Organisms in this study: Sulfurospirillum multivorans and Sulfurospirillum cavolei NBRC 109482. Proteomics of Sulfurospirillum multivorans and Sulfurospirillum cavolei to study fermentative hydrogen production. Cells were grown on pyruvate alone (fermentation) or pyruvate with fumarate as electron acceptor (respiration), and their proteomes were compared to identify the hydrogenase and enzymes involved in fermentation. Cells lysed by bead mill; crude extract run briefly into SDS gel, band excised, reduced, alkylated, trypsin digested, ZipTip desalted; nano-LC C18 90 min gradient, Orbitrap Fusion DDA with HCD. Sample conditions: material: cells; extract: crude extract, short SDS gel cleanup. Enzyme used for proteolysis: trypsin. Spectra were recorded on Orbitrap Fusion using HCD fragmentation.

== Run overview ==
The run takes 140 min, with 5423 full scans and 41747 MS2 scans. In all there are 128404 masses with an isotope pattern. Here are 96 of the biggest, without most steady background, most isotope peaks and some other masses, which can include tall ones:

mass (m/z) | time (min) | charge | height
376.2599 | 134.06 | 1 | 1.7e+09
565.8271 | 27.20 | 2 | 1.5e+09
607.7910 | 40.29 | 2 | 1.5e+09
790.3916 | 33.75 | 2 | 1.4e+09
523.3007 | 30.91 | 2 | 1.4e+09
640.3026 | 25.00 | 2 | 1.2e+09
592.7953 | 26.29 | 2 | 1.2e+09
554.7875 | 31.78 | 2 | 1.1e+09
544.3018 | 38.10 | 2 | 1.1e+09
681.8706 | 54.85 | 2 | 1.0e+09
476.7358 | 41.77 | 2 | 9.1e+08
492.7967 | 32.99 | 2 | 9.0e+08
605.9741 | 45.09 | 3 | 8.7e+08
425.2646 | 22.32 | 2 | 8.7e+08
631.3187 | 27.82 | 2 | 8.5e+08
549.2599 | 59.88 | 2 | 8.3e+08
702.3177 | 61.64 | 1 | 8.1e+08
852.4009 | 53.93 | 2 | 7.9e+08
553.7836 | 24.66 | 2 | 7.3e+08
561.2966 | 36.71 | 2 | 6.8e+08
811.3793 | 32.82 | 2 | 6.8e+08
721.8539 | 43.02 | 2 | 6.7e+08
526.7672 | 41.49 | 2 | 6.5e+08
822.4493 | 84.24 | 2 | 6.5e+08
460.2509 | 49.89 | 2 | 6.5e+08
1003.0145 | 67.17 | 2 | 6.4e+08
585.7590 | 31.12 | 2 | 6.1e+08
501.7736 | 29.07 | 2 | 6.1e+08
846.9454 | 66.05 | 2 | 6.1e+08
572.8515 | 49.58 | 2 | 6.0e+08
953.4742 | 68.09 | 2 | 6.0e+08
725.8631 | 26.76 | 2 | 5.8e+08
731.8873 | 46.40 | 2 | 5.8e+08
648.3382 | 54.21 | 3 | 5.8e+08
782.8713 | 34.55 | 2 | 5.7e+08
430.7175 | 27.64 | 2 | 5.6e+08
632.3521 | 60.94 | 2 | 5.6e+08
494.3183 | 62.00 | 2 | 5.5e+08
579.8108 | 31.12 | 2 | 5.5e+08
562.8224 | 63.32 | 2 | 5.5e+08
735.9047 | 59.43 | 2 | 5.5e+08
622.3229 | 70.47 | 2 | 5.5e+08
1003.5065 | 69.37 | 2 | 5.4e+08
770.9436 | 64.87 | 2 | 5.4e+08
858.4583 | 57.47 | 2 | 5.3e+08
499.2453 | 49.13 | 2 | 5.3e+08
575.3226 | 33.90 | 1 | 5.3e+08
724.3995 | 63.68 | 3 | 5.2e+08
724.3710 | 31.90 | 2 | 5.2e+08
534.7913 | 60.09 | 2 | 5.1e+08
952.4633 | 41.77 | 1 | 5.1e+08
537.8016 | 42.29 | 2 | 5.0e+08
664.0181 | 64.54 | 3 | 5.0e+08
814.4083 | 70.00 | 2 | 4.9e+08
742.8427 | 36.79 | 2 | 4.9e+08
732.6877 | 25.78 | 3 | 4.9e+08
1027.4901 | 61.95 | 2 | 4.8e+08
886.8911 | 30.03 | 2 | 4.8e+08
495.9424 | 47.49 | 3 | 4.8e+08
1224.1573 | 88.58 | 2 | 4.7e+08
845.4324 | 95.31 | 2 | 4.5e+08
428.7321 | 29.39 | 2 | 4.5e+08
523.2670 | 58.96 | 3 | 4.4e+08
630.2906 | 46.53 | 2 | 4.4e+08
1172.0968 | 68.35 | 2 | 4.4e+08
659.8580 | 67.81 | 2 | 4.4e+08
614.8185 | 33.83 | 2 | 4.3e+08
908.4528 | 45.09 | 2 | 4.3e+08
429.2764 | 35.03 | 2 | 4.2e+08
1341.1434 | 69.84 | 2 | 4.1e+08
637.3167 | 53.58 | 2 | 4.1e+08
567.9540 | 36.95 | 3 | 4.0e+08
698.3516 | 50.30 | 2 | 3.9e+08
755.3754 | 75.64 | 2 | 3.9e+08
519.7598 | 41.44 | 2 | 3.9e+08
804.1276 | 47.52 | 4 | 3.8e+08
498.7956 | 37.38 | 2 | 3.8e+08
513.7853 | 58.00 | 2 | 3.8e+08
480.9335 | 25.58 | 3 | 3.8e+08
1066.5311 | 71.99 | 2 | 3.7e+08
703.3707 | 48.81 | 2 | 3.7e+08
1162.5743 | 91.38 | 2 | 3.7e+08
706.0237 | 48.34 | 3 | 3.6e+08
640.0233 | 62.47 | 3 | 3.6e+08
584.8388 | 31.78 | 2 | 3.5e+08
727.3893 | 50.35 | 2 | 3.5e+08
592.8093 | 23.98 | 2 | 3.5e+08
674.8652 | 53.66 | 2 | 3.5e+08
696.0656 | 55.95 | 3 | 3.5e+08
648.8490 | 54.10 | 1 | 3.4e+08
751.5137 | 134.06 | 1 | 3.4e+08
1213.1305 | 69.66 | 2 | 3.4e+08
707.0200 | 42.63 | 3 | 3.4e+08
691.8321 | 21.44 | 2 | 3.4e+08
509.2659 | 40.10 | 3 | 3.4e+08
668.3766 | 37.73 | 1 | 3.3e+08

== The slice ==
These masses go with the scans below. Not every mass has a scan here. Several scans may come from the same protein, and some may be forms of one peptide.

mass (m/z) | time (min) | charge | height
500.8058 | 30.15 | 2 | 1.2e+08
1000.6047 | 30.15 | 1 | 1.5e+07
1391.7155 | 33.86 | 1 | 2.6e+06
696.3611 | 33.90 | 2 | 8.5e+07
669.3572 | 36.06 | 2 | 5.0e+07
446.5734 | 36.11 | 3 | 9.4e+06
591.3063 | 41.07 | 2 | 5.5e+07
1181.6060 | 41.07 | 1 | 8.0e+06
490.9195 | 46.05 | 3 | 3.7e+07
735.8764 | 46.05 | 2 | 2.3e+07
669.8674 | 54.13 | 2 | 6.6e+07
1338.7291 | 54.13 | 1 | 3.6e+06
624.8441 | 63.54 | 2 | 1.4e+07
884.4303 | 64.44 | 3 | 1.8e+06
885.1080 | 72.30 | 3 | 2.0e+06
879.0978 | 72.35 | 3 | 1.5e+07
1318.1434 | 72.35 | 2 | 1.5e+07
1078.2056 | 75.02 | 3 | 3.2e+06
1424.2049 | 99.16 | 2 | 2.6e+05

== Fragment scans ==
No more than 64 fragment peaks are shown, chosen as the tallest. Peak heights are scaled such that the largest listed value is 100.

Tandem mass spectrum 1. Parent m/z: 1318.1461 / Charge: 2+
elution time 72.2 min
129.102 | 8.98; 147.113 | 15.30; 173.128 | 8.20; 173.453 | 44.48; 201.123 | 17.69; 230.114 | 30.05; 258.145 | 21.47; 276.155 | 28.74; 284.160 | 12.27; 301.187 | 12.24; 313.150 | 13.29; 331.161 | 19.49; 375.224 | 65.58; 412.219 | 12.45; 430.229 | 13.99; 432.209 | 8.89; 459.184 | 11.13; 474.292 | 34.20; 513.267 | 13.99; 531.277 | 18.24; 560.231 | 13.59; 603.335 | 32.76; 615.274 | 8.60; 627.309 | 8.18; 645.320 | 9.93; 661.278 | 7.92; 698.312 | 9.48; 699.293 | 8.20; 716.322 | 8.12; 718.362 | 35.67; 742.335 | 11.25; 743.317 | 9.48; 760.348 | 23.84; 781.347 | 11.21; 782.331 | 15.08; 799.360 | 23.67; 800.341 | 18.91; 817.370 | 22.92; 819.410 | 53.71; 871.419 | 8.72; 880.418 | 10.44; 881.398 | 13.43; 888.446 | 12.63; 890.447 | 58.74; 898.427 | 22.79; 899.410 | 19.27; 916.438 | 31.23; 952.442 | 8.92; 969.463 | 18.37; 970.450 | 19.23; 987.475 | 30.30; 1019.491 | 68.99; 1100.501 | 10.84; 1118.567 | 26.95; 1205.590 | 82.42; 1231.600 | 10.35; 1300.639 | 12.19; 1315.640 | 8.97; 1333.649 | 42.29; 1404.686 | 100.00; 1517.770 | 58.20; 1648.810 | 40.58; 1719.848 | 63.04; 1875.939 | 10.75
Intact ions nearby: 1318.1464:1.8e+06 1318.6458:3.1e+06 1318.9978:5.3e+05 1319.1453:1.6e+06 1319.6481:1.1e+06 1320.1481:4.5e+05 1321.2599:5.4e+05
First choice: VTTQTNDGVAMLAQSVEATDEVVEK
ID confidence: near certain
Runners-up: none
Protein: Methyl-accepting chemotaxis protein (SMUL_0810, A0AA86DXJ5)
Interpreted peaks: {"147.11": "y1", "276.16": "y2", "375.22": "y3", "474.29": "y4", "603.34": "y5", "718.36": "y6", "819.41": "y7", "890.45": "y8", "1019.49": "y9", "1118.57": "y10", "1205.59": "y11", "1333.65": "y12", "1404.69": "y13", "1517.77": "y14", "1648.81": "y15", "1719.85": "y16", "1875.94": "y18", "201.12": "b2", "430.23": "b4", "531.28": "b5", "645.32": "b6", "760.35": "b7", "817.37": "b8", "916.44": "b9", "987.48": "b10", "1231.60": "b12", "129.10": "y1-H2O", "258.15": "y2-H2O", "1315.64": "y12-H2O", "284.16": "b3-H2O", "412.22": "b4-H2O", "513.27": "b5-H2O", "627.31": "b6-H2O", "742.34": "b7-H2O", "743.32": "b7-NH3", "799.36": "b8-H2O", "800.34": "b8-NH3", "898.43": "b9-H2O", "899.41": "b9-NH3", "969.46": "b10-H2O", "970.45": "b10-NH3", "1100.50": "b11-H2O", "173.13": "a2", "888.45": "a9", "230.11": "internal TQ", "313.15": "internal TTQ-H2O", "331.16": "internal TTQ", "432.21": "internal TTQT", "459.18": "internal QTND"}

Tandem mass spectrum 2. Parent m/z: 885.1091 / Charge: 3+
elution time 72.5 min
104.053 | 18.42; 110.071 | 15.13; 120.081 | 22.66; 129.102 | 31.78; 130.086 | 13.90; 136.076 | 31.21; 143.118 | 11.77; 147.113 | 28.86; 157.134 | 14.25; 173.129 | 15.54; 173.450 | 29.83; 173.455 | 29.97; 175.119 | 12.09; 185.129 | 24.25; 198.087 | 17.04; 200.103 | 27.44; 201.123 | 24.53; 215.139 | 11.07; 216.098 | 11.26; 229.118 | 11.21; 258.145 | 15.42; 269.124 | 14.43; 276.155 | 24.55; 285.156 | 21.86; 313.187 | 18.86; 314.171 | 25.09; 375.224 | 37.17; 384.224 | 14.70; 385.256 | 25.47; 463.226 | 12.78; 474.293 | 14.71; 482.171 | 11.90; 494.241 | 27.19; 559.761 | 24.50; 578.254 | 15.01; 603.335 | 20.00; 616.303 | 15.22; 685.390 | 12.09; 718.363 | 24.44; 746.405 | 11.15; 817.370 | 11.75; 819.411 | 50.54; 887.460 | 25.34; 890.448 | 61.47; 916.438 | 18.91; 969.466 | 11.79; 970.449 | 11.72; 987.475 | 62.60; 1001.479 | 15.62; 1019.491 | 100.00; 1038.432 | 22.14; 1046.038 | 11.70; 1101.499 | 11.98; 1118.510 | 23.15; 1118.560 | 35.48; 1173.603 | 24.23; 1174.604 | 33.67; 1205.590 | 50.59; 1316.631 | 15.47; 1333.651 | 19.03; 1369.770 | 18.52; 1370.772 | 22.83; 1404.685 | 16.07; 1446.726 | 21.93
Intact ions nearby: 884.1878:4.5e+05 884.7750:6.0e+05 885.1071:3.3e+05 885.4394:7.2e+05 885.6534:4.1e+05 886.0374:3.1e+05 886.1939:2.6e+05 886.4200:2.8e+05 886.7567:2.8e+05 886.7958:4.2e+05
First choice: VTTQTNDGVAM[+15.9949]LAQSVEATDEVVEK picked at isotope +2
ID confidence: very likely
Runners-up: none
Protein: Methyl-accepting chemotaxis protein (SMUL_0810, A0AA86DXJ5)
Interpreted peaks: {"147.11": "y1", "276.16": "y2", "375.22": "y3", "474.29": "y4", "603.34": "y5", "718.36": "y6", "819.41": "y7", "890.45": "y8", "1019.49": "y9", "1118.56": "y10", "1205.59": "y11", "1333.65": "y12", "1404.69": "y13", "201.12": "b2", "817.37": "b8", "916.44": "b9", "987.48": "b10", "129.10": "y1-H2O", "130.09": "y1-NH3", "258.15": "y2-H2O", "1001.48": "y9-H2O", "1316.63": "y12-NH3", "969.47": "b10-H2O", "970.45": "b10-NH3", "173.13": "a2", "157.13": "internal LA-CO", "185.13": "internal LA", "198.09": "internal TN-H2O", "200.10": "internal AQ", "216.10": "internal TN", "229.12": "internal VE", "313.19": "internal LAQ", "104.05": "immonium M"}

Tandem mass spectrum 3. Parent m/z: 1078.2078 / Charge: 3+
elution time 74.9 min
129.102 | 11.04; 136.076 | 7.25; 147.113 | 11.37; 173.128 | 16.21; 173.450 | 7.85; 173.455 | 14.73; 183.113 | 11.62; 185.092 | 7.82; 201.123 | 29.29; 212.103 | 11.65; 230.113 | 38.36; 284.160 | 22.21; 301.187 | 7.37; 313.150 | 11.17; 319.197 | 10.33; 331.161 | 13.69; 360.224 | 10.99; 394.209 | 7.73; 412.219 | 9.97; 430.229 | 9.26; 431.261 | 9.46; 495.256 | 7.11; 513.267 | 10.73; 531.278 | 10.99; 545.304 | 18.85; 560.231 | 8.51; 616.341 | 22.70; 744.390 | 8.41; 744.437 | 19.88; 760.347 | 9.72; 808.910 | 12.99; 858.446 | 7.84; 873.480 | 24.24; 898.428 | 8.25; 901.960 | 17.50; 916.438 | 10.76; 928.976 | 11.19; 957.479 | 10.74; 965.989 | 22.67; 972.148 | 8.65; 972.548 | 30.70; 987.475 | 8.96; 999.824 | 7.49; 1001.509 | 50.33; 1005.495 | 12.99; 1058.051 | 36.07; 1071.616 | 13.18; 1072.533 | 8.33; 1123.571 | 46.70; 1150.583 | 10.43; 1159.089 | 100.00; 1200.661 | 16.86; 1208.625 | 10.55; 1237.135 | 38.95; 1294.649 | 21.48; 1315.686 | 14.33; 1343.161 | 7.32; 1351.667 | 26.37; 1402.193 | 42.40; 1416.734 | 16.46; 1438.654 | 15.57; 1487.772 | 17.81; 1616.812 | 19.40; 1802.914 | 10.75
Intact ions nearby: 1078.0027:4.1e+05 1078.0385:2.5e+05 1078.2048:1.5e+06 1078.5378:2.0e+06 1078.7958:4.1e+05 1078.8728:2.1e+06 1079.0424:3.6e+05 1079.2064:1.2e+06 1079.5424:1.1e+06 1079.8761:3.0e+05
Compared with scan 1, the neutral mass is about 597.32 Da heavier. Shared peaks include scan 1's b2, b4, b5, b7, b9, b10 and y1. Moved by the same mass: scan 1's y2 to 873.48 (y8 here), y3 to 972.55 (y9 here), y4 to 1071.62 (y10 here), y5 to 1200.66 (y11 here), y6 to 1315.69 (y12 here).
First choice: VTTQTNDGVAMLAQSVEATDEVVEKANANVK
ID confidence: near certain
Runners-up: none
Protein: Methyl-accepting chemotaxis protein (SMUL_0810, A0AA86DXJ5)
Interpreted peaks: {"147.11": "y1", "360.22": "y3", "431.26": "y4", "545.30": "y5", "616.34": "y6", "744.44": "y7", "873.48": "y8", "972.55": "y9", "1071.62": "y10", "1200.66": "y11", "1315.69": "y12", "1416.73": "y13", "1487.77": "y14", "744.39": "y14++", "808.91": "y15++", "858.45": "y16++", "1802.91": "y17", "901.96": "y17++", "965.99": "y18++", "1001.51": "y19++", "1058.05": "y20++", "1123.57": "y21++", "1159.09": "y22++", "1208.63": "y23++", "1237.14": "y24++", "1294.65": "y25++", "1351.67": "y26++", "1402.19": "y27++", "201.12": "b2", "430.23": "b4", "531.28": "b5", "760.35": "b7", "916.44": "b9", "987.48": "b10", "129.10": "y1-H2O", "957.48": "y18-NH3++", "1150.58": "y22-NH3++", "1343.16": "y26-NH3++", "183.11": "b2-H2O", "284.16": "b3-H2O", "412.22": "b4-H2O", "513.27": "b5-H2O", "898.43": "b9-H2O", "173.13": "a2", "1072.53": "parent-NH3+++", "1616.81": "parent++", "212.10": "internal TQ-H2O", "230.11": "internal TQ", "313.15": "internal TTQ-H2O", "331.16": "internal TTQ"}

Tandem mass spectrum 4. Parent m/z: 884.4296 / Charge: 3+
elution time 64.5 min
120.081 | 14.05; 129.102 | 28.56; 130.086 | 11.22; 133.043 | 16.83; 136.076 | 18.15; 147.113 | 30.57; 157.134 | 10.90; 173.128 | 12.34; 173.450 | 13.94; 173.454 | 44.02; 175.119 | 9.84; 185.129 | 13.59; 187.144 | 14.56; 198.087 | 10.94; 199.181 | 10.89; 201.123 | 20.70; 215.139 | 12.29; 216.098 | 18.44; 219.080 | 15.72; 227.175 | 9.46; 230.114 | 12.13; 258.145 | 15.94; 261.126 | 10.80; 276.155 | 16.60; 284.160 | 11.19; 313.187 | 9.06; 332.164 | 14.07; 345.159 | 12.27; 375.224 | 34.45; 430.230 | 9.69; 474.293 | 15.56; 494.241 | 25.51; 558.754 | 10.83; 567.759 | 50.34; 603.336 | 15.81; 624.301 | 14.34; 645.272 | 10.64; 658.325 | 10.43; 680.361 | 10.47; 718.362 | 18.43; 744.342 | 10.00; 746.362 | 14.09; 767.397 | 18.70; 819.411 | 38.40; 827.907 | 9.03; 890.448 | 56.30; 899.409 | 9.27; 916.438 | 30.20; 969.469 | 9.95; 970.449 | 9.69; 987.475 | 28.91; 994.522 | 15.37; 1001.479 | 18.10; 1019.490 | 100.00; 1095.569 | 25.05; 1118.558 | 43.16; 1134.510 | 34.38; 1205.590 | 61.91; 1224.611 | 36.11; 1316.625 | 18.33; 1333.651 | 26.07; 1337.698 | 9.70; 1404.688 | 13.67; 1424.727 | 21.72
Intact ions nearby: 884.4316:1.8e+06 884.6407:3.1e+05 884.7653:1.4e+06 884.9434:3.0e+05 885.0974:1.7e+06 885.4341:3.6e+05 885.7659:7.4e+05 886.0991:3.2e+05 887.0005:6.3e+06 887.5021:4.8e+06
Relative to scan 1, the neutral mass is about 15.99 Da heavier. Shared peaks include that scan's y6, y7, y8, y9, y10, y11, y12 and y13.
First choice: VTTQTNDGVAM[+15.9949]LAQSVEATDEVVEK
ID confidence: near certain
Runners-up: none
Protein: Methyl-accepting chemotaxis protein (SMUL_0810, A0AA86DXJ5)
Interpreted peaks: {"147.11": "y1", "276.16": "y2", "375.22": "y3", "474.29": "y4", "603.34": "y5", "718.36": "y6", "819.41": "y7", "890.45": "y8", "1019.49": "y9", "1118.56": "y10", "1205.59": "y11", "1333.65": "y12", "1404.69": "y13", "201.12": "b2", "430.23": "b4", "916.44": "b9", "987.48": "b10", "1134.51": "b11", "129.10": "y1-H2O", "130.09": "y1-NH3", "258.15": "y2-H2O", "1001.48": "y9-H2O", "1316.63": "y12-NH3", "658.33": "y12-H2O++", "284.16": "b3-H2O", "899.41": "b9-NH3", "969.47": "b10-H2O", "970.45": "b10-NH3", "173.13": "a2", "198.09": "internal TN-H2O", "216.10": "internal TN", "219.08": "internal AM[+15.9949]", "230.11": "internal TQ", "261.13": "internal M[+15.9949]L", "313.19": "internal LAQ", "332.16": "internal AM[+15.9949]L"}
Looks chimeric with: ALC[+57.0215]SLETNLSGFESIK (2+), giving b2 185.13, b3 345.16, y6 680.36, y7 767.40, y9 994.52, y10 1095.57, y11 1224.61, y12 1337.70, y13 1424.73

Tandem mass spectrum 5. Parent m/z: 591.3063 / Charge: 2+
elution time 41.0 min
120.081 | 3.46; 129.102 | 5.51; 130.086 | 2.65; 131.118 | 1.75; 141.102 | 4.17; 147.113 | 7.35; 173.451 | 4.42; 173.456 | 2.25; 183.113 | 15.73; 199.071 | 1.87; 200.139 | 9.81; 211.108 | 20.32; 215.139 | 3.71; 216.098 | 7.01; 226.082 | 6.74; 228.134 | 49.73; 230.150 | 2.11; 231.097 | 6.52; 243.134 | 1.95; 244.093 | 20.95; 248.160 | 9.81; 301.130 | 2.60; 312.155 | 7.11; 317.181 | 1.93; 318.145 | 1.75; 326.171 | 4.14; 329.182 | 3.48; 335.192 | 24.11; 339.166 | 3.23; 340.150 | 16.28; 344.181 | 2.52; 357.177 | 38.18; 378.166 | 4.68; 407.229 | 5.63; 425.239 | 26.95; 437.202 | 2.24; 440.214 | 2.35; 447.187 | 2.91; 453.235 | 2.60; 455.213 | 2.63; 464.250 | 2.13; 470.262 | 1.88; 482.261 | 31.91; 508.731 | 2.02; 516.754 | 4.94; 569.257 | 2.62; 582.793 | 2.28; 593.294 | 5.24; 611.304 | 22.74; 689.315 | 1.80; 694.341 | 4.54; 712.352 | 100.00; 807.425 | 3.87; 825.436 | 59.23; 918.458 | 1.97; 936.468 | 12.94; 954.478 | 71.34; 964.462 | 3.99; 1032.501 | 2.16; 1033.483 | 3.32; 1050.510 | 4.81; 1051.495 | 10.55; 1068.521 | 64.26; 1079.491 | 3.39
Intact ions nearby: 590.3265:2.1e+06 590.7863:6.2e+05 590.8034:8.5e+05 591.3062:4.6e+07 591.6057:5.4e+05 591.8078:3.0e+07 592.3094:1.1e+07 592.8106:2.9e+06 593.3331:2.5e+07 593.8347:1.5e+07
First choice: INELTEFSTK
ID confidence: near certain
Runners-up: none
Protein: Methyl-accepting chemotaxis protein (SMUL_0810, A0AA86DXJ5)
Interpreted peaks: {"147.11": "y1", "248.16": "y2", "335.19": "y3", "482.26": "y4", "611.30": "y5", "712.35": "y6", "825.44": "y7", "954.48": "y8", "1068.52": "y9", "228.13": "b2", "357.18": "b3", "470.26": "b4", "129.10": "y1-H2O", "130.09": "y1-NH3", "230.15": "y2-H2O", "317.18": "y3-H2O", "464.25": "y4-H2O", "593.29": "y5-H2O", "694.34": "y6-H2O", "807.43": "y7-H2O", "936.47": "y8-H2O", "1050.51": "y9-H2O", "1051.50": "y9-NH3", "211.11": "b2-NH3", "339.17": "b3-H2O", "340.15": "b3-NH3", "453.24": "b4-NH3", "200.14": "a2", "329.18": "a3", "582.79": "parent-NH3++", "215.14": "internal LT", "216.10": "internal NE-CO", "226.08": "internal NE-H2O", "231.10": "internal TE", "243.13": "internal EL", "244.09": "internal NE", "326.17": "internal ELT-H2O", "344.18": "internal ELT", "378.17": "internal TEF", "120.08": "immonium F"}

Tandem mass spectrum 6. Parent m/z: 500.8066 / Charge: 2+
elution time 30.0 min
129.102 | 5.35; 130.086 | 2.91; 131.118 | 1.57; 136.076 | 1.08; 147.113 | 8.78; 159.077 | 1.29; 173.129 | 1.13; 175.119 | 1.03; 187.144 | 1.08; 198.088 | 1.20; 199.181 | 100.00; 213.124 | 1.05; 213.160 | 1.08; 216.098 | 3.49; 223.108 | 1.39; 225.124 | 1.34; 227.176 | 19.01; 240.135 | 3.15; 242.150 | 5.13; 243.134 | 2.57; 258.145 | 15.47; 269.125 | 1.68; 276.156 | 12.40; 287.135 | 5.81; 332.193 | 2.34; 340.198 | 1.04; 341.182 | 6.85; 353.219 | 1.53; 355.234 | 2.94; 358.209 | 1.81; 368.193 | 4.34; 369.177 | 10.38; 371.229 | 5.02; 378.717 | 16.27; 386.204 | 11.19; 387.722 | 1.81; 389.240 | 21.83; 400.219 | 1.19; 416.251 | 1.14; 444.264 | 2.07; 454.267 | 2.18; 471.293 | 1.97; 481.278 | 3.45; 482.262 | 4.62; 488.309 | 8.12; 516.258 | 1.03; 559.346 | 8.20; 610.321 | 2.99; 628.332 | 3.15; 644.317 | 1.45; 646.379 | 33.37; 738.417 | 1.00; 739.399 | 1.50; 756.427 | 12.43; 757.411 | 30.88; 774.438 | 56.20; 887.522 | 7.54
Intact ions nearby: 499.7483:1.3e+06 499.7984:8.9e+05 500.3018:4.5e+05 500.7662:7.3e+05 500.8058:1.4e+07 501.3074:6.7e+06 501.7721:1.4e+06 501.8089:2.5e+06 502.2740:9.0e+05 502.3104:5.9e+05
First choice: LIQSAVIEK
ID confidence: near certain
Runners-up: none
Protein: Methyl-accepting chemotaxis protein (SMUL_0810, A0AA86DXJ5)
Interpreted peaks: {"147.11": "y1", "276.16": "y2", "389.24": "y3", "488.31": "y4", "559.35": "y5", "646.38": "y6", "774.44": "y7", "387.72": "y7++", "887.52": "y8", "444.26": "y8++", "227.18": "b2", "355.23": "b3", "129.10": "y1-H2O", "130.09": "y1-NH3", "258.15": "y2-H2O", "371.23": "y3-H2O", "756.43": "y7-H2O", "757.41": "y7-NH3", "378.72": "y7-H2O++", "199.18": "a2", "159.08": "internal SA", "198.09": "internal QS-H2O", "213.16": "internal VI", "216.10": "internal QS", "225.12": "internal IE-H2O", "242.15": "internal IQ", "243.13": "internal IE", "269.13": "internal QSA-H2O", "287.14": "internal QSA", "386.20": "internal QSAV", "400.22": "internal IQSA"}

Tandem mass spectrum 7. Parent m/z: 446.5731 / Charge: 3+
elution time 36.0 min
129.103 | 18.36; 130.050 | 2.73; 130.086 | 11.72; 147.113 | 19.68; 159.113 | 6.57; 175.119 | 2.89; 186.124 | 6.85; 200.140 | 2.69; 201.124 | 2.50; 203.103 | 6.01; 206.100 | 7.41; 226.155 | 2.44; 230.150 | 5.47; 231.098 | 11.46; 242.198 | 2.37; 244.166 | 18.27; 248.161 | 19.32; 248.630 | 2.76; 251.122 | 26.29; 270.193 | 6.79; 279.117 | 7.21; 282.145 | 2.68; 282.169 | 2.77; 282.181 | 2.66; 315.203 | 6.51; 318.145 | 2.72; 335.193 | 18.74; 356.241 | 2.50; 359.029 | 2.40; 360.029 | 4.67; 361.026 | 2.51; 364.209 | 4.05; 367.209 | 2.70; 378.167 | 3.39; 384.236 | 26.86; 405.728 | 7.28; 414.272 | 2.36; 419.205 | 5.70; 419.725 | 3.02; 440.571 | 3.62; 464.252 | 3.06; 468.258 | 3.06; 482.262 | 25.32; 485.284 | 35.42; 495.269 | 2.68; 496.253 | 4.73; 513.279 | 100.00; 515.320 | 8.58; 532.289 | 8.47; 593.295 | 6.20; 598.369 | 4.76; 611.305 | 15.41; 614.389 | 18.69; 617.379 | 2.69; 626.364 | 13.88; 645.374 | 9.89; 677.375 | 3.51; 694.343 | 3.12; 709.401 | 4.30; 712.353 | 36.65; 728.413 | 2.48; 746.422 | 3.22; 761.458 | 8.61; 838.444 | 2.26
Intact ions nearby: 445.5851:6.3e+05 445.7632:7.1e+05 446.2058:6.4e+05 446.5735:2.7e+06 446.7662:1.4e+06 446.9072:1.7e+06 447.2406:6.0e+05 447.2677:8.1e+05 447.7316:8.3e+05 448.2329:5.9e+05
Compared with scan 5, this peptide measures about 156.10 Da heavier. The peaks in common include scan 5's y1, y2, y3, y4, y5 and y6. Shifted by that mass: scan 5's b2 to 384.24 (b3 here), b3 to 513.28 (b4 here), b4 to 626.36 (b5 here).
First choice: RINELTEFSTK
ID confidence: near certain
Runners-up: none
Protein: Methyl-accepting chemotaxis protein (SMUL_0810, A0AA86DXJ5)
Interpreted peaks: {"147.11": "y1", "248.16": "y2", "335.19": "y3", "482.26": "y4", "611.31": "y5", "712.35": "y6", "270.19": "b2", "384.24": "b3", "513.28": "b4", "626.36": "b5", "364.21": "b6++", "129.10": "y1-H2O", "130.09": "y1-NH3", "230.15": "y2-H2O", "464.25": "y4-H2O", "593.30": "y5-H2O", "694.34": "y6-H2O", "367.21": "b3-NH3", "495.27": "b4-H2O", "496.25": "b4-NH3", "248.63": "b4-NH3++", "709.40": "b6-H2O", "838.44": "b7-H2O", "419.73": "b7-H2O++", "242.20": "a2", "356.24": "a3", "485.28": "a4", "598.37": "a5", "440.57": "parent-H2O+++", "203.10": "internal TE-CO", "231.10": "internal TE", "378.17": "internal TEF"}
Looks chimeric with: MFVTVAPK (2+), giving y2 244.17, b2 279.12, y3 315.20, y4 414.27, y5 515.32, y6 614.39, y7 761.46

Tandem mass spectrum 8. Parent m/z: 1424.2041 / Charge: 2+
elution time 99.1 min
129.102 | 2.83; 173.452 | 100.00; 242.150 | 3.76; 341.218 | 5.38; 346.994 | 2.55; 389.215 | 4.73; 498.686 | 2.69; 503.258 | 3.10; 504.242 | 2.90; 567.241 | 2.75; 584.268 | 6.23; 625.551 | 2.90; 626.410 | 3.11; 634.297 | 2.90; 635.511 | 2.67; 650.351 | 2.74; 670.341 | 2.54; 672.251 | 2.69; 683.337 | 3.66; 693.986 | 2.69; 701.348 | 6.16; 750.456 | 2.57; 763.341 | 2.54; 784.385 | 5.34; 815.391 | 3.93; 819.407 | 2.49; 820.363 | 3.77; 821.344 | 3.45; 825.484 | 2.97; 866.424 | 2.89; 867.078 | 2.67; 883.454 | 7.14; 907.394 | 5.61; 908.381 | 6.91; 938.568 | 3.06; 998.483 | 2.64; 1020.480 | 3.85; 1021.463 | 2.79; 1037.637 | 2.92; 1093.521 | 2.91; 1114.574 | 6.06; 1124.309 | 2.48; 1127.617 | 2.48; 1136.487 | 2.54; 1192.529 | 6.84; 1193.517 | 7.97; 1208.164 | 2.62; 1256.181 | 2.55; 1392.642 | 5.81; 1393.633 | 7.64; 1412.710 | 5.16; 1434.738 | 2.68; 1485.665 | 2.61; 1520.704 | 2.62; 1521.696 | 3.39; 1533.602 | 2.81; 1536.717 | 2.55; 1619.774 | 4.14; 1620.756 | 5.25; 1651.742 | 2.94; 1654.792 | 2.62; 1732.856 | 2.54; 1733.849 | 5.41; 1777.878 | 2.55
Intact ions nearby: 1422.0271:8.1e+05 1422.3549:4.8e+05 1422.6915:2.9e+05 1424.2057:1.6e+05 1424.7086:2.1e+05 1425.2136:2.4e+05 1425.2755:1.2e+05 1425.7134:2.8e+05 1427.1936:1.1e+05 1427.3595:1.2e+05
First choice: SLVDTNATVNVIVQ[+0.9840]SIGDISGEMNGNAK
ID confidence: toss-up
Runners-up: SLVDTNATVNVIVQSIGDISGEMN[+0.9840]GNAK, long shot; SLVDTNATVNVIVQSIGDISGEMNGNAK picked at isotope +1, long shot; SLVDTNATVN[+0.9840]VIVQSIGDISGEMNGNAK, long shot
Protein: Methyl-accepting chemotaxis protein (SMUL_0810, A0AA86DXJ5), if the peptide is right
Interpreted peaks under the best match: {"389.22": "y4", "503.26": "y5", "634.30": "y6", "763.34": "y7", "820.36": "y8", "907.39": "y9", "1020.48": "y10", "1192.53": "y12", "1392.64": "y14", "1521.70": "y15", "1620.76": "y16", "1733.85": "y17", "701.35": "b7", "1114.57": "b11", "129.10": "y1-H2O", "683.34": "b7-H2O", "784.39": "b8-H2O", "883.45": "b9-H2O", "998.48": "b10-NH3"}

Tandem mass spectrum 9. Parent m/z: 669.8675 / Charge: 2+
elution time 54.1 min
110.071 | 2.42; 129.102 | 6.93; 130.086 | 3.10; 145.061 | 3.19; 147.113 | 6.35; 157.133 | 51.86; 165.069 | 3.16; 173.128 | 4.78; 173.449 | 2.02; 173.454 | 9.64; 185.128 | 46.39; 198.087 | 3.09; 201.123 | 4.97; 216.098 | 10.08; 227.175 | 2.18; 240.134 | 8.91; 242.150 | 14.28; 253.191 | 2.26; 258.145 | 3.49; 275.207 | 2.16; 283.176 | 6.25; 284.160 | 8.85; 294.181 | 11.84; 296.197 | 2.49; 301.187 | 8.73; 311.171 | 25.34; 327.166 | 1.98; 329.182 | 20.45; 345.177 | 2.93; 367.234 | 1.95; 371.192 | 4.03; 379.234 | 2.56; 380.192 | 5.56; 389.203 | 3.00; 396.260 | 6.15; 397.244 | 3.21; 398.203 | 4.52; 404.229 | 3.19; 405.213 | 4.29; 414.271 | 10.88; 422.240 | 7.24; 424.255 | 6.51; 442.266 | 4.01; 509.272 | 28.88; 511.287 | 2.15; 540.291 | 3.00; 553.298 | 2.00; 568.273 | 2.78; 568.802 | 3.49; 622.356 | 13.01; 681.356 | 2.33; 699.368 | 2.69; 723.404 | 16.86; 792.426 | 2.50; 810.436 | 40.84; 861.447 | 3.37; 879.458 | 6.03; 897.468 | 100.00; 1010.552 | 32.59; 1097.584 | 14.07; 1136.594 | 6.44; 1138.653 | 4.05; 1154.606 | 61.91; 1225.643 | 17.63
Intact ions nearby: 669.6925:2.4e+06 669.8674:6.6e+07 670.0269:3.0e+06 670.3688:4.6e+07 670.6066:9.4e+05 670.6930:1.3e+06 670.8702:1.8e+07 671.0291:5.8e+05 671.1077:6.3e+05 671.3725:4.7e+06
First choice: LAGSLSSTLSQFK
ID confidence: near certain
Runners-up: none
Protein: Methyl-accepting chemotaxis protein (SMUL_0810, A0AA86DXJ5)
Interpreted peaks: {"147.11": "y1", "294.18": "y2", "422.24": "y3", "509.27": "y4", "622.36": "y5", "723.40": "y6", "810.44": "y7", "897.47": "y8", "1010.55": "y9", "1097.58": "y10", "1154.61": "y11", "1225.64": "y12", "185.13": "b2", "242.15": "b3", "329.18": "b4", "442.27": "b5", "129.10": "y1-H2O", "130.09": "y1-NH3", "404.23": "y3-H2O", "405.21": "y3-NH3", "792.43": "y7-H2O", "879.46": "y8-H2O", "540.29": "y10-H2O++", "1136.59": "y11-H2O", "568.80": "y11-H2O++", "311.17": "b4-H2O", "424.26": "b5-H2O", "511.29": "b6-H2O", "699.37": "b8-H2O", "157.13": "a2", "301.19": "a4", "414.27": "a5", "145.06": "internal GS", "173.13": "internal SL-CO", "198.09": "internal SQ-H2O", "201.12": "internal SL", "216.10": "internal SQ", "240.13": "internal GSL-H2O", "258.15": "internal GSL", "345.18": "internal GSLS", "389.20": "internal LSST"}

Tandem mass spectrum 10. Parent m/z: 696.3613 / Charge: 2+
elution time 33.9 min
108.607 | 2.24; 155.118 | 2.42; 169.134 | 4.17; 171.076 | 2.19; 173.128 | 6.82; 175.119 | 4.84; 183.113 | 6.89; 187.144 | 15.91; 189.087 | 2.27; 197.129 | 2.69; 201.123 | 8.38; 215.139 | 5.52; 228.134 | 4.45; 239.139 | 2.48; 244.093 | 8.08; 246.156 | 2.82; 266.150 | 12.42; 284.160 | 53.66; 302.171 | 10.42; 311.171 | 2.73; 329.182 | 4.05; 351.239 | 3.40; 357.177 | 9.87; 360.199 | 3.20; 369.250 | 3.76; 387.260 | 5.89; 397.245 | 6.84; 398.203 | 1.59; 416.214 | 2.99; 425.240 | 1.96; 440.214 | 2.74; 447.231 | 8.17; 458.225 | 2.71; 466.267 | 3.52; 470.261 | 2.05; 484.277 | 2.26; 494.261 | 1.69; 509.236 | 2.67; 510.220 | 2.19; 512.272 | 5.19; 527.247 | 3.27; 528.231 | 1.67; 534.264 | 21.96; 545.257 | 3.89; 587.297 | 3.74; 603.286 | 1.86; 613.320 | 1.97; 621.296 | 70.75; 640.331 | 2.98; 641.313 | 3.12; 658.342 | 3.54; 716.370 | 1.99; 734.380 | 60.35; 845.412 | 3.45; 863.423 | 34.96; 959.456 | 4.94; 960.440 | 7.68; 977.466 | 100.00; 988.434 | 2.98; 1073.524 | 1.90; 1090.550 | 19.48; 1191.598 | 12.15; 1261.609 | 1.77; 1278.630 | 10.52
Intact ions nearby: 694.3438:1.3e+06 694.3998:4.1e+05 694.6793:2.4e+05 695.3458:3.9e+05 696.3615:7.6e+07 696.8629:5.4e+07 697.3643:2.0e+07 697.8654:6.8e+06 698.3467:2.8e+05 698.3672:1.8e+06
First choice: ISTINELSSSNAR
ID confidence: near certain
Runners-up: none
Protein: Methyl-accepting chemotaxis protein (SMUL_0810, A0AA86DXJ5)
Interpreted peaks: {"175.12": "y1", "246.16": "y2", "360.20": "y3", "447.23": "y4", "534.26": "y5", "621.30": "y6", "734.38": "y7", "863.42": "y8", "977.47": "y9", "1090.55": "y10", "1191.60": "y11", "1278.63": "y12", "201.12": "b2", "302.17": "b3", "658.34": "b6", "603.29": "y6-H2O", "716.37": "y7-H2O", "845.41": "y8-H2O", "959.46": "y9-H2O", "960.44": "y9-NH3", "1073.52": "y10-NH3", "587.30": "y11-H2O++", "1261.61": "y12-NH3", "183.11": "b2-H2O", "284.16": "b3-H2O", "397.25": "b4-H2O", "512.27": "b5-NH3", "640.33": "b6-H2O", "641.31": "b6-NH3", "173.13": "a2", "171.08": "internal ST-H2O", "187.14": "internal TI-CO", "189.09": "internal ST", "197.13": "internal TI-H2O", "215.14": "internal TI", "228.13": "internal IN", "244.09": "internal NE", "311.17": "internal TIN-H2O", "329.18": "internal TIN", "357.18": "internal INE", "416.21": "internal STIN", "458.23": "internal TINE", "470.26": "internal INEL"}

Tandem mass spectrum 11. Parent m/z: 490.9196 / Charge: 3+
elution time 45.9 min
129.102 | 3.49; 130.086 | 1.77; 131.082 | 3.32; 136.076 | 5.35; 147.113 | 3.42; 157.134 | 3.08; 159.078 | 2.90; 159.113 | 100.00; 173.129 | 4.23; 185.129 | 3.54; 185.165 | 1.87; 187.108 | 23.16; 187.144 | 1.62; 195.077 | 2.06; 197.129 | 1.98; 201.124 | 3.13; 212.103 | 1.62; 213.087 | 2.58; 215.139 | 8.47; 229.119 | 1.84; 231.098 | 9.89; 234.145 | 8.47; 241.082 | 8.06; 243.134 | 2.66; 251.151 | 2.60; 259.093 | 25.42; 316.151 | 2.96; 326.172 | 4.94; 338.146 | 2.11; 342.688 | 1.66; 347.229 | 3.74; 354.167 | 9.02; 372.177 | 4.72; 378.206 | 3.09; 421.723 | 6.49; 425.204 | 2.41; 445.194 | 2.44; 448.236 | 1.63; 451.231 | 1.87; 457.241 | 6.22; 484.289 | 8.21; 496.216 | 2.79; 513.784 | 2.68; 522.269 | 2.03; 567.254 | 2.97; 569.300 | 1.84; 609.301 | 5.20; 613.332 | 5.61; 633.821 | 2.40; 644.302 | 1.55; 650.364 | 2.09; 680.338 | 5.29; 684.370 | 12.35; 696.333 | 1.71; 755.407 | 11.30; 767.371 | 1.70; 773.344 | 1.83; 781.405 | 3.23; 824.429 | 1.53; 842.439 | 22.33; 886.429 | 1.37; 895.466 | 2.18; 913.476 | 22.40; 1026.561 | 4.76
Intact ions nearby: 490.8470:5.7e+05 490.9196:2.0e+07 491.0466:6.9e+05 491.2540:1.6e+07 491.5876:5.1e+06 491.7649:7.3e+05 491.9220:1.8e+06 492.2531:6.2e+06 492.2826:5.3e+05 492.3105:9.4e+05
First choice: SVEEIASAAEHLSK
ID confidence: near certain
Runners-up: none
Protein: Methyl-accepting chemotaxis protein (SMUL_0810, A0AA86DXJ5)
Interpreted peaks: {"147.11": "y1", "234.15": "y2", "347.23": "y3", "484.29": "y4", "613.33": "y5", "684.37": "y6", "342.69": "y6++", "755.41": "y7", "378.21": "y7++", "842.44": "y8", "421.72": "y8++", "913.48": "y9", "457.24": "y9++", "1026.56": "y10", "513.78": "y10++", "187.11": "b2", "316.15": "b3", "445.19": "b4", "129.10": "y1-H2O", "130.09": "y1-NH3", "824.43": "y8-H2O", "895.47": "y9-H2O", "448.24": "y9-H2O++", "569.30": "y11-H2O++", "633.82": "y12-H2O++", "159.11": "a2", "131.08": "internal AS-CO", "157.13": "internal IA-CO", "159.08": "internal AS", "173.13": "internal LS-CO", "185.13": "internal IA", "201.12": "internal LS", "215.14": "internal EI-CO", "229.12": "internal VE", "231.10": "internal EE-CO", "241.08": "internal EE-H2O", "243.13": "internal EI", "251.15": "internal HL", "259.09": "internal EE", "338.15": "internal AEH", "354.17": "internal EEI-H2O", "372.18": "internal EEI", "451.23": "internal AEHL"}

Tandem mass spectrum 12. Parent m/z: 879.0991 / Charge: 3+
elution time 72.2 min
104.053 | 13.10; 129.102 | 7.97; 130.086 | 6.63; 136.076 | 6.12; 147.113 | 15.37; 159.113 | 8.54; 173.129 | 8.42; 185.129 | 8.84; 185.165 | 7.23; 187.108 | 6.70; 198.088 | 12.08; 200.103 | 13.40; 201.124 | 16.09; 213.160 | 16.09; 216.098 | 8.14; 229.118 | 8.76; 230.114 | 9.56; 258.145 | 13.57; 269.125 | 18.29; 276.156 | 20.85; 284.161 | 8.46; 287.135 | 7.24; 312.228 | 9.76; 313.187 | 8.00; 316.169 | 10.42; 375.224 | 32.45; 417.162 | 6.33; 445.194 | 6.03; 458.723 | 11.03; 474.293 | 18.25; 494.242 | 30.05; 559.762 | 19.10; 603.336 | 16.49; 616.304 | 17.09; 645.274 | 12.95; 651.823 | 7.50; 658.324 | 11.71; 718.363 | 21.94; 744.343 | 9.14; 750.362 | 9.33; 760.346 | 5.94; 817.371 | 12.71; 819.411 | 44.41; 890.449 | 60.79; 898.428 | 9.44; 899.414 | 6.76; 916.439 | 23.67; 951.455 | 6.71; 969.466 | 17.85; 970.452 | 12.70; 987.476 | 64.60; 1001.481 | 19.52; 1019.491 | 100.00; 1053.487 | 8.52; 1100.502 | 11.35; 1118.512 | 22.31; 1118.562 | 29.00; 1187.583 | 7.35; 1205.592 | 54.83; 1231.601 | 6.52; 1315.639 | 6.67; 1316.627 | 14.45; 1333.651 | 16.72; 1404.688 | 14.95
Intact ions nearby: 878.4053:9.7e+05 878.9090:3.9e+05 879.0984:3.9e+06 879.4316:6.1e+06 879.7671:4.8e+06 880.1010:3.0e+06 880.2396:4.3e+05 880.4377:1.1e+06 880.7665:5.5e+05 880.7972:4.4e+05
Same neutral mass as scan 1, in a different charge state and at about the same time. The peaks in common include that scan's y6, y7, y8, y9, y10, y11, y12 and y13.
First choice: VTTQTNDGVAMLAQSVEATDEVVEK
ID confidence: near certain
Runners-up: none
Protein: Methyl-accepting chemotaxis protein (SMUL_0810, A0AA86DXJ5)
Interpreted peaks: {"147.11": "y1", "276.16": "y2", "375.22": "y3", "474.29": "y4", "603.34": "y5", "718.36": "y6", "819.41": "y7", "890.45": "y8", "1019.49": "y9", "1118.56": "y10", "1205.59": "y11", "1333.65": "y12", "1404.69": "y13", "201.12": "b2", "760.35": "b7", "817.37": "b8", "916.44": "b9", "987.48": "b10", "1118.51": "b11", "1231.60": "b12", "129.10": "y1-H2O", "130.09": "y1-NH3", "258.15": "y2-H2O", "1001.48": "y9-H2O", "1187.58": "y11-H2O", "1315.64": "y12-H2O", "1316.63": "y12-NH3", "658.32": "y12-H2O++", "284.16": "b3-H2O", "898.43": "b9-H2O", "899.41": "b9-NH3", "969.47": "b10-H2O", "970.45": "b10-NH3", "1100.50": "b11-H2O", "173.13": "a2", "159.11": "internal SV-CO", "185.13": "internal LA", "187.11": "internal SV", "198.09": "internal TN-H2O", "200.10": "internal AQ", "216.10": "internal TN", "229.12": "internal VE", "230.11": "internal TQ", "269.13": "internal AQS-H2O", "287.14": "internal AQS", "313.19": "internal LAQ", "316.17": "internal AML", "417.16": "internal EATD", "445.19": "internal TDEV", "104.05": "immonium M"}

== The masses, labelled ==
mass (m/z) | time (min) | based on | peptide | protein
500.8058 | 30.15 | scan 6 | LIQSAVIEK | Methyl-accepting chemotaxis protein (A0AA86DXJ5)
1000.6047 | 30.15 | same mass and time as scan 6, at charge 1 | LIQSAVIEK | Methyl-accepting chemotaxis protein (A0AA86DXJ5)
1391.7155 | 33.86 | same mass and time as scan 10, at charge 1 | ISTINELSSSNAR | Methyl-accepting chemotaxis protein (A0AA86DXJ5)
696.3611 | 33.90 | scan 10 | ISTINELSSSNAR | Methyl-accepting chemotaxis protein (A0AA86DXJ5)
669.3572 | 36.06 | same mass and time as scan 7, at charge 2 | RINELTEFSTK | Methyl-accepting chemotaxis protein (A0AA86DXJ5)
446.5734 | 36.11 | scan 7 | RINELTEFSTK | Methyl-accepting chemotaxis protein (A0AA86DXJ5)
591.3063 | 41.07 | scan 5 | INELTEFSTK | Methyl-accepting chemotaxis protein (A0AA86DXJ5)
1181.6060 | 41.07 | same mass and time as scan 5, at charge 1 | INELTEFSTK | Methyl-accepting chemotaxis protein (A0AA86DXJ5)
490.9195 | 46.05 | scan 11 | SVEEIASAAEHLSK | Methyl-accepting chemotaxis protein (A0AA86DXJ5)
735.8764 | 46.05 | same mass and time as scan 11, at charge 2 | SVEEIASAAEHLSK | Methyl-accepting chemotaxis protein (A0AA86DXJ5)
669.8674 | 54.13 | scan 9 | LAGSLSSTLSQFK | Methyl-accepting chemotaxis protein (A0AA86DXJ5)
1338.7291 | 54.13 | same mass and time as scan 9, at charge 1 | LAGSLSSTLSQFK | Methyl-accepting chemotaxis protein (A0AA86DXJ5)
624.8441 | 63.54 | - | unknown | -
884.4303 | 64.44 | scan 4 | VTTQTNDGVAM[+15.9949]LAQSVEATDEVVEK | Methyl-accepting chemotaxis protein (A0AA86DXJ5)
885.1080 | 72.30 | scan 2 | VTTQTNDGVAM[+15.9949]LAQSVEATDEVVEK picked at isotope +2 | Methyl-accepting chemotaxis protein (A0AA86DXJ5)
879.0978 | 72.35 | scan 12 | VTTQTNDGVAMLAQSVEATDEVVEK | Methyl-accepting chemotaxis protein (A0AA86DXJ5)
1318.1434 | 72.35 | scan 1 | VTTQTNDGVAMLAQSVEATDEVVEK | Methyl-accepting chemotaxis protein (A0AA86DXJ5)
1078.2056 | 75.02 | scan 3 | VTTQTNDGVAMLAQSVEATDEVVEKANANVK | Methyl-accepting chemotaxis protein (A0AA86DXJ5)
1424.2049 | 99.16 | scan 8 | SLVDTNATVNVIVQ[+0.9840]SIGDISGEMNGNAK (only a guess) | Methyl-accepting chemotaxis protein (A0AA86DXJ5), if the peptide is right

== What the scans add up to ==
- Scans 1, 2, 3, 4, 5, 6, 7, 9, 10, 11 and 12: 8 peptides of Methyl-accepting chemotaxis protein (SMUL_0810, A0AA86DXJ5). These scans cover residues 445-535 of its 537 residues. Scan 8 may belong here too.